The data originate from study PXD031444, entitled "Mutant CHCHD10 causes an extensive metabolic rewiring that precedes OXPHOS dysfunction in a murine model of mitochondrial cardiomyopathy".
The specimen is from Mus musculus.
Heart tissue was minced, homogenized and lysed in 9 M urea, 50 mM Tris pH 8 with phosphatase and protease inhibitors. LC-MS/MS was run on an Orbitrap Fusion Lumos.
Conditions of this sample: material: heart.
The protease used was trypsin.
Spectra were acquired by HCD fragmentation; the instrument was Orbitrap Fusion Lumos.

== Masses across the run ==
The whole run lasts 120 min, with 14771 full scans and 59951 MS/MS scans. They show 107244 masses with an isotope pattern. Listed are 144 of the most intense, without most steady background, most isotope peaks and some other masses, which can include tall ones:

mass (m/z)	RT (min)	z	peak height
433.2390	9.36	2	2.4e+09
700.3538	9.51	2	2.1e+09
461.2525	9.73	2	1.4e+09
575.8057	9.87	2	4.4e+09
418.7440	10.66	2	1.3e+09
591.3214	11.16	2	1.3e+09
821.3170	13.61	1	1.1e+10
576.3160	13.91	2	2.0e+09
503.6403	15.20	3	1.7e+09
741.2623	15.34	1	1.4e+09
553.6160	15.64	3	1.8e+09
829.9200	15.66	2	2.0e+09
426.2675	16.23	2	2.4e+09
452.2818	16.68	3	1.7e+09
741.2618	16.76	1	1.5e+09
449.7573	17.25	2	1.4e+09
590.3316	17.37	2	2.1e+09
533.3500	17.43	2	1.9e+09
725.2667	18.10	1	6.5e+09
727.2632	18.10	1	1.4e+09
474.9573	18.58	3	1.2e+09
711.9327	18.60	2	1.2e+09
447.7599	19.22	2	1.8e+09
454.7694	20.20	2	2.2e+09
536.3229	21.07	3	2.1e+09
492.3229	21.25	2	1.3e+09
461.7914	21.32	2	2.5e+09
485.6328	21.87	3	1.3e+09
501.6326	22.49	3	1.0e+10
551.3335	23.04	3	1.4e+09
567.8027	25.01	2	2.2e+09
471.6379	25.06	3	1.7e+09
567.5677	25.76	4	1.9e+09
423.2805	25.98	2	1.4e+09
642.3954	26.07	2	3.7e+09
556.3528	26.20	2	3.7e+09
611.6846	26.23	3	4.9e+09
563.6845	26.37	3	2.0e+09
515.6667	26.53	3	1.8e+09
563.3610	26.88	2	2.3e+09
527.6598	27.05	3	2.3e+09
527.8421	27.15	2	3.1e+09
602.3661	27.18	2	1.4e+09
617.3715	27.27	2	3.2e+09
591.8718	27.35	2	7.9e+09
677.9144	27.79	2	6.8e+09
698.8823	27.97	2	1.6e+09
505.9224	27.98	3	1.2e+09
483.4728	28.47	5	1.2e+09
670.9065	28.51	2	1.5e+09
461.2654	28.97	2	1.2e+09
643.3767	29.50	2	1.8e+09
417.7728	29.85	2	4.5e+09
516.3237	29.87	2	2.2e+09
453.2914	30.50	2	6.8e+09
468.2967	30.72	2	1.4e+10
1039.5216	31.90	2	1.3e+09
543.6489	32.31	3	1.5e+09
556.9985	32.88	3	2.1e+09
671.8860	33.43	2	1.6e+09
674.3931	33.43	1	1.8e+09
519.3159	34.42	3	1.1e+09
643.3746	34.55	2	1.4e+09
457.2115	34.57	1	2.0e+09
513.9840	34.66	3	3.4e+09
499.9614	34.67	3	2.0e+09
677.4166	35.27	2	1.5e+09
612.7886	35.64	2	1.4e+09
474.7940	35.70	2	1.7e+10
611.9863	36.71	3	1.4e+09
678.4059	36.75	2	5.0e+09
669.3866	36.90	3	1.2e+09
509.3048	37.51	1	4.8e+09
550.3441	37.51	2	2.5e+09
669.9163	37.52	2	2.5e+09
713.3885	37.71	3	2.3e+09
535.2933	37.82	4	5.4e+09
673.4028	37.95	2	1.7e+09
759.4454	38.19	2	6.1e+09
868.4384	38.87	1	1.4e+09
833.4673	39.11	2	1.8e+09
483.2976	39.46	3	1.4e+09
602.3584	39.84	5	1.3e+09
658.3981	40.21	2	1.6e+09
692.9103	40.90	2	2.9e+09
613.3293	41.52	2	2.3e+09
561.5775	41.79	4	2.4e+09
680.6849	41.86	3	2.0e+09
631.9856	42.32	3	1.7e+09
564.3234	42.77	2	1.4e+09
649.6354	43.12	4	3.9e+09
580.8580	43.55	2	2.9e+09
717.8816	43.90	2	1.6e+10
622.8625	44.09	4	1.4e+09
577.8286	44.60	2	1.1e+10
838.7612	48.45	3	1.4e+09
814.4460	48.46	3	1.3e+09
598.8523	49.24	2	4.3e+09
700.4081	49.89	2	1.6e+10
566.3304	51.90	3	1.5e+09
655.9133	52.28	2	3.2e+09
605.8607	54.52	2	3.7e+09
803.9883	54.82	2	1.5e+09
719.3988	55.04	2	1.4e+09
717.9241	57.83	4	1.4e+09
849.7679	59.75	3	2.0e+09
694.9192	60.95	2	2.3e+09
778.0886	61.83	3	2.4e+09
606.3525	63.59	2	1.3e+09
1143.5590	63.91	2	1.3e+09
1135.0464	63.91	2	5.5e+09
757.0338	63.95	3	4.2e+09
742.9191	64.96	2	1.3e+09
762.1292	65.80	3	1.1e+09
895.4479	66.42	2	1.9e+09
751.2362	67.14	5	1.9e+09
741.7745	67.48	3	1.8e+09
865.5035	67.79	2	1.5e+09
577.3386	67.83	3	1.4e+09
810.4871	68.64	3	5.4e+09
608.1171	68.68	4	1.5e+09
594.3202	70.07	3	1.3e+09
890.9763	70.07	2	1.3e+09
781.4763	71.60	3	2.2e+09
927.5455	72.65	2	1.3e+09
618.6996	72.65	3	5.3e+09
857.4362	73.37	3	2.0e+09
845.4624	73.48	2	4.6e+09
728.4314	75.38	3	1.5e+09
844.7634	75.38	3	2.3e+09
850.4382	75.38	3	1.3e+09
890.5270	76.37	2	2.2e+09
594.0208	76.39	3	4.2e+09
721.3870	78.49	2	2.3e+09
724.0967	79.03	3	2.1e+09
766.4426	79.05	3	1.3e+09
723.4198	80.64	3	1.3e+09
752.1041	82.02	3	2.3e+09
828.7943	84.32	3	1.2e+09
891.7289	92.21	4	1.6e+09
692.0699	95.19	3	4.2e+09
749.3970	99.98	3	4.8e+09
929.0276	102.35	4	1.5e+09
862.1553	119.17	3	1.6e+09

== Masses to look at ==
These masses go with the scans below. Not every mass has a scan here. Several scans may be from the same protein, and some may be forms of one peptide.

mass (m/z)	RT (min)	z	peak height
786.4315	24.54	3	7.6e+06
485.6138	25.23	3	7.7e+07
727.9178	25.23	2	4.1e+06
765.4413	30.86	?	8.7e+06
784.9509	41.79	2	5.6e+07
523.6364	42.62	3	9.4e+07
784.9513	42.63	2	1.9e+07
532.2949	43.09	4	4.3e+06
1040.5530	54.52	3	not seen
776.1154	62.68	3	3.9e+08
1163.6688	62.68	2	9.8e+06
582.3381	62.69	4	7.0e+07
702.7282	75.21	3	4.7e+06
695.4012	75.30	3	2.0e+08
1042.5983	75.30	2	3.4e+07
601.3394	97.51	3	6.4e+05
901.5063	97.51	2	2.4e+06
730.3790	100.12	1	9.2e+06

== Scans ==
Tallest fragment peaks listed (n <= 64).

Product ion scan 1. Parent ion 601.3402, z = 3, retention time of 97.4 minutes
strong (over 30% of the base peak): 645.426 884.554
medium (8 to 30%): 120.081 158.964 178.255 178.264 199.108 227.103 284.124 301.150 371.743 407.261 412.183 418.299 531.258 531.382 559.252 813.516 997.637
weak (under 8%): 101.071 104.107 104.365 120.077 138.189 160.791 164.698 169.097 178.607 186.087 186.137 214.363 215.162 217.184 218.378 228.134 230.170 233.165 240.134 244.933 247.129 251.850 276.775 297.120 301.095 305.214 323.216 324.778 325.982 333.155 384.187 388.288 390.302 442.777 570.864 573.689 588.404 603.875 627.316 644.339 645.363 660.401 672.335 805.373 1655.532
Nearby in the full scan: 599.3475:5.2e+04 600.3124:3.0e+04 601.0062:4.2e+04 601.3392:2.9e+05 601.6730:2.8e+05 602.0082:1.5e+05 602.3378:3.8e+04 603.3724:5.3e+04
Candidate sequences:
1. [TMTpro]-ILNPAAIPEGQFID (0.99)
From: Myosin-6 (Myh6, Q02566) (or a close relative)
Annotation: 101.071 [Q immonium]; 120.081 [F immonium]; 169.097 [internal PA]; 186.087 [internal GQ]; 199.108 [internal PE-CO]; 227.103 [internal PE]; 228.134 [internal LN]; 240.134 [internal PAA]; 247.129 [y2]; 284.124 [internal PEG]; 305.214 [intact tag]; 333.155 [internal GQF]; 390.302 [a1]; 412.183 [internal PEGQ]; 418.299 [b1]; 531.382 [b2]; 559.252 [internal PEGQF]; 645.426 [b3]; 672.335 [internal PEGQFI]; 805.373 [y7]; 813.516 [b5]; 884.554 [b6]; 997.637 [b7]

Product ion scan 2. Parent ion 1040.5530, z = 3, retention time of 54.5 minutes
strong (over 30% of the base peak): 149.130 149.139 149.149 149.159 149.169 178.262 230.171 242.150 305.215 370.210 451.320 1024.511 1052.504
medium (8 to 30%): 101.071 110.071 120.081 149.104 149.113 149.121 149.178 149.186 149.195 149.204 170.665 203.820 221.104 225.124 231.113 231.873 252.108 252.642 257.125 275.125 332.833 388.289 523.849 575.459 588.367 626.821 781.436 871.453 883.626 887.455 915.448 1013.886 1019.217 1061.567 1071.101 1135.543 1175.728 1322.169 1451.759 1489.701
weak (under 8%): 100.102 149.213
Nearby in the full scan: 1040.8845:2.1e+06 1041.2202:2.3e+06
Candidate sequences:
1. LQQFFNHHM[Oxidation]FVLEQEEYK[TMTpro]K[TMTpro] (0.95)
From: Myosin-6 (Myh6, Q02566) (or a close relative)
Annotation: 101.071 [Q immonium]; 110.071 [H immonium]; 120.081 [F immonium]; 225.124 [b2-NH3]; 242.150 [b2]; 305.215 [intact tag]; 370.210 [b3]; 451.320 [y1]; 523.849 [y3^2+]; 588.367 [y4^2+]; 781.436 [y7^2+]; 883.626 [y2]; 887.455 [a7]; 915.448 [b7]; 1019.217 [precursor-CH4SO^3+]; 1024.511 [a8]; 1052.504 [b8]; 1135.543 [b9-CH4SO]; 1175.728 [y4]

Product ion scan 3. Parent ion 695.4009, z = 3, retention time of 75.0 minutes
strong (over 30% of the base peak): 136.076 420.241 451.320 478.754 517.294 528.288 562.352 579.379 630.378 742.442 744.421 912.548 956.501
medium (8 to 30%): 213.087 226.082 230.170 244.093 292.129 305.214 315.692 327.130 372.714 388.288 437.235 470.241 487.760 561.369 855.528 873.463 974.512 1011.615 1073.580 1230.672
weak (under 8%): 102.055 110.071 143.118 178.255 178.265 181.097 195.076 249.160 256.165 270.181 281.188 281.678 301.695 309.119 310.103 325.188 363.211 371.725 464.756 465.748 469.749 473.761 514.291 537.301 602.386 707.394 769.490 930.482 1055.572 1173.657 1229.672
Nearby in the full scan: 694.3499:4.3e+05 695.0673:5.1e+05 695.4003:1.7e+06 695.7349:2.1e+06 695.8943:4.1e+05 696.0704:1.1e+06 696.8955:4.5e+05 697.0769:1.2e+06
Candidate sequences:
1. [TMTpro]-DPLNETVVGLYQK[TMTpro] (0.99)
From: Myosin-6 (Myh6, Q02566) (or a close relative)
Annotation: 102.055 [E immonium]; 136.076 [Y immonium]; 226.082 [internal NE-H2O]; 244.093 [internal NE]; 256.165 [internal VVG]; 270.181 [internal VGL]; 281.678 [y2-NH3^2+]; 292.129 [internal YQ]; 305.214 [intact tag]; 325.188 [internal PLN]; 363.211 [y3-NH3^2+]; 371.725 [y3^2+]; 420.241 [b1]; 451.320 [y1]; 517.294 [b2]; 561.369 [y2-H2O]; 562.352 [y2-NH3]; 579.379 [y2]; 602.386 [a3]; 630.378 [b3]; 742.442 [y3]; 744.421 [b4]; 855.528 [y4]; 873.463 [b5]; 912.548 [y5]; 956.501 [b6-H2O]; 974.512 [b6]; 1011.615 [y6]; 1055.572 [b7-H2O]; 1073.580 [b7]; 1229.672 [b9]; 1230.672 [b9 isotope]

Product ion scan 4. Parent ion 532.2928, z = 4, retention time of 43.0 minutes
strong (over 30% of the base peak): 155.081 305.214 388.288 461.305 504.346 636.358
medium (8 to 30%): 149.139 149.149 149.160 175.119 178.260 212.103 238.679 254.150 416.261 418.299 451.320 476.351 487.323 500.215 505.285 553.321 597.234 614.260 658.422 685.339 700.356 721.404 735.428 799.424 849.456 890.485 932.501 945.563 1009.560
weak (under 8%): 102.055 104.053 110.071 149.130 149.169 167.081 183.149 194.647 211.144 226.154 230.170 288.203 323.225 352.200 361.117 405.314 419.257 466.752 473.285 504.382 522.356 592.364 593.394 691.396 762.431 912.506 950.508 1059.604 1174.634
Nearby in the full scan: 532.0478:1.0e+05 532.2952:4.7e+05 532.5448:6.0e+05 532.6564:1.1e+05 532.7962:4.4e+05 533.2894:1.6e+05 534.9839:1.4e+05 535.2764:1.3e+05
Candidate sequences:
1. K[TMTpro]APGVMDNPLVM[Oxidation]HQLR (0.98)
From: Myosin-6 (Myh6, Q02566)
Annotation: 104.053 [M immonium]; 110.071 [H immonium]; 175.119 [y1]; 254.150 [internal PGV]; 288.203 [y2]; 305.214 [intact tag]; 361.117 [internal MDN]; 405.314 [a1]; 416.261 [y3]; 473.285 [y8-CH4SO^2+]; 476.351 [a2]; 487.323 [b2-NH3]; 500.215 [internal PGVMD]; 504.346 [b2]; 505.285 [y8^2+]; 553.321 [y4]; 614.260 [internal PGVMDN]; 636.358 [y5-CH4SO]; 658.422 [b4]; 685.339 [y11^2+]; 700.356 [y5]; 735.428 [y6-CH4SO]; 799.424 [y6]; 912.506 [y7]; 945.563 [y8-CH4SO]; 1009.560 [y8]; 1059.604 [y9-CH4SO]; 1174.634 [y10-CH4SO]

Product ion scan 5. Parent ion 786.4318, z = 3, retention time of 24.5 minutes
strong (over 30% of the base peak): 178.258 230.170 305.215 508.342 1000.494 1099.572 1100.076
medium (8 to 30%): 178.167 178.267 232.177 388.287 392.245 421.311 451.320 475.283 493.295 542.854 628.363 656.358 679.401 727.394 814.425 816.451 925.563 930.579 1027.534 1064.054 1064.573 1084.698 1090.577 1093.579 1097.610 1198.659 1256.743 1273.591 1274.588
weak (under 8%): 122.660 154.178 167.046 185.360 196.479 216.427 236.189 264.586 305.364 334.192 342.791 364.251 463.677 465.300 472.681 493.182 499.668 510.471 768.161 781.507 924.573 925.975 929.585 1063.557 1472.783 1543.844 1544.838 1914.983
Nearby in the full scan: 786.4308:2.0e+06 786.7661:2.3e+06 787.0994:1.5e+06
Candidate sequences:
1. [TMTpro]-STYASADTGDSGK[TMTpro]GK[TMTpro] (0.99)
From: Myosin-6 (Myh6, Q02566)
Annotation: 305.215 [intact tag]; 364.251 [a1]; 392.245 [b1]; 451.320 [y1]; 465.300 [a2]; 475.283 [b2-H2O]; 493.295 [b2]; 508.342 [y2]; 542.854 [y5^2+]; 628.363 [a3]; 656.358 [b3]; 679.401 [y8^2+]; 727.394 [b4]; 814.425 [b5]; 1000.494 [b7]; 1084.698 [y5]; 1256.743 [y7]; 1273.591 [b10]; 1274.588 [b10 isotope]; 1543.844 [y10]; 1544.838 [y10 isotope]

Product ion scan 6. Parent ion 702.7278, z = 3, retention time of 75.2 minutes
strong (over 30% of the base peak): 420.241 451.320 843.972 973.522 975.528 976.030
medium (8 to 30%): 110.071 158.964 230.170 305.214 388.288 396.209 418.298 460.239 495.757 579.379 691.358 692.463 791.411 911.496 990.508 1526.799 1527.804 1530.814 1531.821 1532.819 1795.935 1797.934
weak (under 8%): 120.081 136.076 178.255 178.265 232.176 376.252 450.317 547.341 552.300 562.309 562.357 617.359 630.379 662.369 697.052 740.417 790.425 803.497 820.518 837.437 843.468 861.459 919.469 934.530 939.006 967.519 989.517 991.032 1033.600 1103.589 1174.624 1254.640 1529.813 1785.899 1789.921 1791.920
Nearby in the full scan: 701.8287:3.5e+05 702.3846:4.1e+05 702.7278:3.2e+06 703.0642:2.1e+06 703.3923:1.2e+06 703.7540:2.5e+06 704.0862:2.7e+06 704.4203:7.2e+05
Candidate sequences: not identified

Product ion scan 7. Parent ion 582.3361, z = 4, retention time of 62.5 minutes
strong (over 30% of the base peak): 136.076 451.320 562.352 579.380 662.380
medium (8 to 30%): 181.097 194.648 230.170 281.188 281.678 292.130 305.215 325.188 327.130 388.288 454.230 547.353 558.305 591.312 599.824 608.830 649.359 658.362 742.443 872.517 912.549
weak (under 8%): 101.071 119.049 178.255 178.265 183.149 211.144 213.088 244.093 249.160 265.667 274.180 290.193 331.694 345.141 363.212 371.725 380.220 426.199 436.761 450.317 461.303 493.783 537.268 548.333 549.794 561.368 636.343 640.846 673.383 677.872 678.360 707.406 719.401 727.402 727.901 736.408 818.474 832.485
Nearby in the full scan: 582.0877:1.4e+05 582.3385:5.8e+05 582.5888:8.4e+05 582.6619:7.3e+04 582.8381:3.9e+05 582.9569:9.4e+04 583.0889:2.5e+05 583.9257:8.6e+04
Compared with scan 3, the neutral mass is about 242.13 Da heavier. The peaks in common include scan 3's y1, y2, y3, y3^2+ and y5. Moved by the same mass: that scan's b1 to 662.380 (b3 here), b3 to 872.517 (b5 here).
Candidate sequences:
1. NK[TMTpro]DPLNETVVGLYQK[TMTpro] (0.99)
From: Myosin-6 (Myh6, Q02566) (or a close relative)
Annotation: 101.071 [Q immonium]; 136.076 [Y immonium]; 183.149 [internal PL-CO]; 211.144 [internal PL]; 213.088 [internal DP]; 244.093 [internal NE]; 265.667 [b2-NH3^2+]; 274.180 [b2^2+]; 281.678 [y2-NH3^2+]; 290.193 [y2^2+]; 292.130 [internal YQ]; 305.215 [intact tag]; 325.188 [internal PLN]; 327.130 [internal NET-H2O]; 331.694 [b3^2+]; 345.141 [internal NET]; 363.212 [y3-NH3^2+]; 371.725 [y3^2+]; 380.220 [b4^2+]; 436.761 [b5^2+]; 451.320 [y1]; 454.230 [internal PLNE]; 493.783 [b6^2+]; 547.353 [b2]; 548.333 [internal K[TMTpro]D]; 549.794 [b7-NH3^2+]; 558.305 [b7^2+]; 561.368 [y2-H2O]; 562.352 [y2-NH3]; 579.380 [y2]; 599.824 [b8-H2O^2+]; 608.830 [b8^2+]; 649.359 [b9-H2O^2+]; 658.362 [b9^2+]; 662.380 [b3]; 719.401 [y10-NH3^2+]; 727.402 [b11-H2O^2+]; 727.901 [b11-H2O^2+ isotope]; 736.408 [b11^2+]; 742.443 [y3]; 872.517 [b5]; 912.549 [y5]

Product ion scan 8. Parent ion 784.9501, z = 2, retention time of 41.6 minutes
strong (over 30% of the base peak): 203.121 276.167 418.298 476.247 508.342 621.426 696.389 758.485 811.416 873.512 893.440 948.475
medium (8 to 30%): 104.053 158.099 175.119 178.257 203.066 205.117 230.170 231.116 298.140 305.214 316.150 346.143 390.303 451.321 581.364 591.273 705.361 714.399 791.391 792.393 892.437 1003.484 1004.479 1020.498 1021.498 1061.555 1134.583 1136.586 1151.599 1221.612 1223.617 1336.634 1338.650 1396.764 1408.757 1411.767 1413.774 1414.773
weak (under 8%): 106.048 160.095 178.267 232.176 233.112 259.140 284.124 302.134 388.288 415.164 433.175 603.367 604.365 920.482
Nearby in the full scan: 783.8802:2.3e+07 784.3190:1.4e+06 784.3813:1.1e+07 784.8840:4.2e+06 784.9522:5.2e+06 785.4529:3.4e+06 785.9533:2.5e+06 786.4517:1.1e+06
Candidate sequences:
1. [TMTpro]-LYDN[Deamidated]HLGK[TMTpro] (0.99)
From: Myosin-6 (Myh6, Q02566) (or a close relative)
Annotation: 305.214 [intact tag]; 390.303 [a1]; 418.298 [b1]; 451.321 [y1]; 508.342 [y2]; 581.364 [b2]; 621.426 [y3]; 696.389 [b3]; 758.485 [y4]; 811.416 [b4]; 873.512 [y5]; 920.482 [a5]; 948.475 [b5]; 1061.555 [b6]; 1134.583 [y7-NH3]; 1151.599 [y7]

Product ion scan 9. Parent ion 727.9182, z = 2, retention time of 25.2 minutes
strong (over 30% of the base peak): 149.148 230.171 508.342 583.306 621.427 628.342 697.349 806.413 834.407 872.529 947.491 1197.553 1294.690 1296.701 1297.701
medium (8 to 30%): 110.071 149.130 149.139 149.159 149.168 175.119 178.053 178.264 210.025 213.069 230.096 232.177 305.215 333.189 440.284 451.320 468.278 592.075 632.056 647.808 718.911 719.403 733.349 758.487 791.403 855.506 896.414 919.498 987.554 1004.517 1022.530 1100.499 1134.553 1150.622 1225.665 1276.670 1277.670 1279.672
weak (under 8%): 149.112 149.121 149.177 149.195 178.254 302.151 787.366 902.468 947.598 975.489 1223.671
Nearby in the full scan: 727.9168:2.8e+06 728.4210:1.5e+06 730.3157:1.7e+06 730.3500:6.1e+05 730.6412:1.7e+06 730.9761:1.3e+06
Compared with scan 8, this peptide measures about 114.06 Da lighter. The peaks in common include that scan's y1, y2, y3 and y4. Moved by the same mass: that scan's b4 to 697.349 (b3 here), b5 to 834.407 (b4 here), b6 to 947.491 (b5 here).
Candidate sequences:
1. [TMTpro]-YDNHLGK[TMTpro] (0.99)
From: Myosin-6 (Myh6, Q02566) (or a close relative)
Annotation: 110.071 [H immonium]; 305.215 [intact tag]; 440.284 [a1]; 451.320 [y1]; 468.278 [b1]; 508.342 [y2]; 583.306 [b2]; 621.427 [y3]; 697.349 [b3]; 718.911 [precursor-H2O^2+]; 719.403 [precursor-NH3^2+]; 758.487 [y4]; 806.413 [a4]; 834.407 [b4]; 855.506 [y5-NH3]; 872.529 [y5]; 919.498 [a5]; 947.491 [b5]; 987.554 [y6]; 1004.517 [b6]

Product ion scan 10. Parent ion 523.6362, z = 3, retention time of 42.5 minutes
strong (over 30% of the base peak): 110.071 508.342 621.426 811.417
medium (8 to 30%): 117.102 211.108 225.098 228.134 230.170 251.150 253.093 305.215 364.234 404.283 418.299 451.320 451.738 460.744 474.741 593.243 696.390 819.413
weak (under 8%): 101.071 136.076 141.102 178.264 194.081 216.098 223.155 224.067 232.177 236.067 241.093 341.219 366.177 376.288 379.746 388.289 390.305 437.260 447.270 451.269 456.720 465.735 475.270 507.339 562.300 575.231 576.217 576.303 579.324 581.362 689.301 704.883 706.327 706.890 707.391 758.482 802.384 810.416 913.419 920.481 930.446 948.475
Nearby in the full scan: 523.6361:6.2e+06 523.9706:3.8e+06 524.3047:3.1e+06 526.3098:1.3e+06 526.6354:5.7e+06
Same neutral mass as scan 8, at another charge. Recurring here: scan 8's b2, b3, b4, b5, y1, y2, y3 and y4.
Candidate sequences:
1. [TMTpro]-LYDN[Deamidated]HLGK[TMTpro] (0.99)
From: Myosin-6 (Myh6, Q02566) (or a close relative)
Annotation: 110.071 [H immonium]; 136.076 [Y immonium]; 223.155 [internal HL-CO]; 225.098 [internal N[Deamidated]H-CO]; 251.150 [internal HL]; 253.093 [internal N[Deamidated]H]; 305.215 [intact tag]; 366.177 [internal N[Deamidated]HL]; 379.746 [y4^2+]; 390.305 [a1]; 418.299 [b1]; 437.260 [y5^2+]; 451.320 [y1]; 465.735 [b5-H2O^2+]; 474.741 [b5^2+]; 508.342 [y2]; 576.303 [y7^2+]; 581.362 [b2]; 621.426 [y3]; 696.390 [b3]; 758.482 [y4]; 811.417 [b4]; 920.481 [a5]; 948.475 [b5]

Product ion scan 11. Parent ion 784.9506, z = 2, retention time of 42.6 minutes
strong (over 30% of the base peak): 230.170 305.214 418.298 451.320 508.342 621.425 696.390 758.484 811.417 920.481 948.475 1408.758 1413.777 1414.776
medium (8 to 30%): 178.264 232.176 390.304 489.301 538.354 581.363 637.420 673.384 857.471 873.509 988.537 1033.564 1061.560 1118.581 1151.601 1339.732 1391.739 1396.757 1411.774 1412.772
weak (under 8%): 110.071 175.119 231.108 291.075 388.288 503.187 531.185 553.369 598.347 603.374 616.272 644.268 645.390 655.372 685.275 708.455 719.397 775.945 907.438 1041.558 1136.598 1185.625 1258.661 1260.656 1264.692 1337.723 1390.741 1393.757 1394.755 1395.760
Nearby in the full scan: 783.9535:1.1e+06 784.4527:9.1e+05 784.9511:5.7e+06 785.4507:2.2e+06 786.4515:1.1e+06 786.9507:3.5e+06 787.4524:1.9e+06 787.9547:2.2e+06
Same neutral mass as scan 10, in a different charge state and at about the same time. Shared peaks include that scan's b2, b3, b4, b5, y1, y2, y3 and y4.
Candidate sequences:
1. [TMTpro]-LYDN[Deamidated]HLGK[TMTpro] (0.99)
From: Myosin-6 (Myh6, Q02566) (or a close relative)
Annotation: 110.071 [H immonium]; 305.214 [intact tag]; 390.304 [a1]; 418.298 [b1]; 451.320 [y1]; 508.342 [y2]; 531.185 [internal YDN[Deamidated]H]; 553.369 [a2]; 581.363 [b2]; 621.425 [y3]; 696.390 [b3]; 758.484 [y4]; 775.945 [precursor-H2O^2+]; 811.417 [b4]; 873.509 [y5]; 920.481 [a5]; 948.475 [b5]; 988.537 [y6]; 1033.564 [a6]; 1061.560 [b6]; 1118.581 [b7]; 1151.601 [y7]

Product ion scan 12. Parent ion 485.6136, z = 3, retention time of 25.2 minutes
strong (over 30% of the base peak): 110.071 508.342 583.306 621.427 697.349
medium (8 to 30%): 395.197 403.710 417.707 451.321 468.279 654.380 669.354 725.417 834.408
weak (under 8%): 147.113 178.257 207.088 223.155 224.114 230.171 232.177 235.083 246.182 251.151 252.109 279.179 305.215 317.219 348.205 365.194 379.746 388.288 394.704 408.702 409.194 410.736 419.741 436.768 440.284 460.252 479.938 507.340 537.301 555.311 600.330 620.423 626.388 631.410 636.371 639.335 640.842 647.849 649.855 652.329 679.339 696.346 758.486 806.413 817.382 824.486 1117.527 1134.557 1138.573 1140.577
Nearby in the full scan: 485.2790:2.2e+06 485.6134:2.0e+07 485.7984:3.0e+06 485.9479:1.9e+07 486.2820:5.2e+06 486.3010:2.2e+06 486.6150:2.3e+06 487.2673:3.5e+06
Same neutral mass as scan 9, at another charge and at about the same time. The peaks in common include scan 9's b1, b2, b3, b4, y1, y2, y3 and y4.
Candidate sequences:
1. [TMTpro]-YDNHLGK[TMTpro] (0.99)
From: Myosin-6 (Myh6, Q02566) (or a close relative)
Annotation: 110.071 [H immonium]; 223.155 [internal HL-CO]; 224.114 [internal NH-CO]; 251.151 [internal HL]; 252.109 [internal NH]; 305.215 [intact tag]; 365.194 [internal NHL]; 379.746 [y4^2+]; 408.702 [b4-H2O^2+]; 409.194 [b4-NH3^2+]; 417.707 [b4^2+]; 436.768 [y5^2+]; 440.284 [a1]; 451.321 [y1]; 468.279 [b1]; 479.938 [precursor-NH3^3+]; 508.342 [y2]; 555.311 [a2]; 583.306 [b2]; 621.427 [y3]; 669.354 [a3]; 679.339 [b3-H2O]; 697.349 [b3]; 758.486 [y4]; 806.413 [a4]; 817.382 [b4-NH3]; 834.408 [b4]

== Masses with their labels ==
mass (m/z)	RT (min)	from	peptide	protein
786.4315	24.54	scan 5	[TMTpro]-STYASADTGDSGK[TMTpro]GK[TMTpro]	Myh6
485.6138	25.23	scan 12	[TMTpro]-YDNHLGK[TMTpro]	Myh6 (or a close relative)
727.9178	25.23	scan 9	[TMTpro]-YDNHLGK[TMTpro]	Myh6 (or a close relative)
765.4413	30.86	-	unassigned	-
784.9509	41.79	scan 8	[TMTpro]-LYDN[Deamidated]HLGK[TMTpro]	Myh6 (or a close relative)
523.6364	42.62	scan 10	[TMTpro]-LYDN[Deamidated]HLGK[TMTpro]	Myh6 (or a close relative)
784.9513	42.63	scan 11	[TMTpro]-LYDN[Deamidated]HLGK[TMTpro]	Myh6 (or a close relative)
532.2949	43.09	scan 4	K[TMTpro]APGVMDNPLVM[Oxidation]HQLR	Myh6
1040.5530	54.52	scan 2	LQQFFNHHM[Oxidation]FVLEQEEYK[TMTpro]K[TMTpro]	Myh6 (or a close relative)
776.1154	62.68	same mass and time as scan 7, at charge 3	NK[TMTpro]DPLNETVVGLYQK[TMTpro]	Myh6 (or a close relative)
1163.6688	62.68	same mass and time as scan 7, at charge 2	NK[TMTpro]DPLNETVVGLYQK[TMTpro]	Myh6 (or a close relative)
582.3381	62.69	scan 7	NK[TMTpro]DPLNETVVGLYQK[TMTpro]	Myh6 (or a close relative)
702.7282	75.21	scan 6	unassigned	-
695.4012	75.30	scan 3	[TMTpro]-DPLNETVVGLYQK[TMTpro]	Myh6 (or a close relative)
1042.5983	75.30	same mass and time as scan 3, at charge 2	[TMTpro]-DPLNETVVGLYQK[TMTpro]	Myh6 (or a close relative)
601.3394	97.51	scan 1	[TMTpro]-ILNPAAIPEGQFID	Myh6 (or a close relative)
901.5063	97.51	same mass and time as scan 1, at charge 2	[TMTpro]-ILNPAAIPEGQFID	Myh6 (or a close relative)
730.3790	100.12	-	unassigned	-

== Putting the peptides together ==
- Scans 1, 2, 3, 4, 5, 7, 8, 9, 10, 11 and 12: 8 peptides of Myosin-6 (Myh6, Q02566). These scans cover residues 486-504, 553-560, 598-612, 623-637, 681-696 and 726-739 of its 1938 residues. 6 of the peptides could also come from a close relative.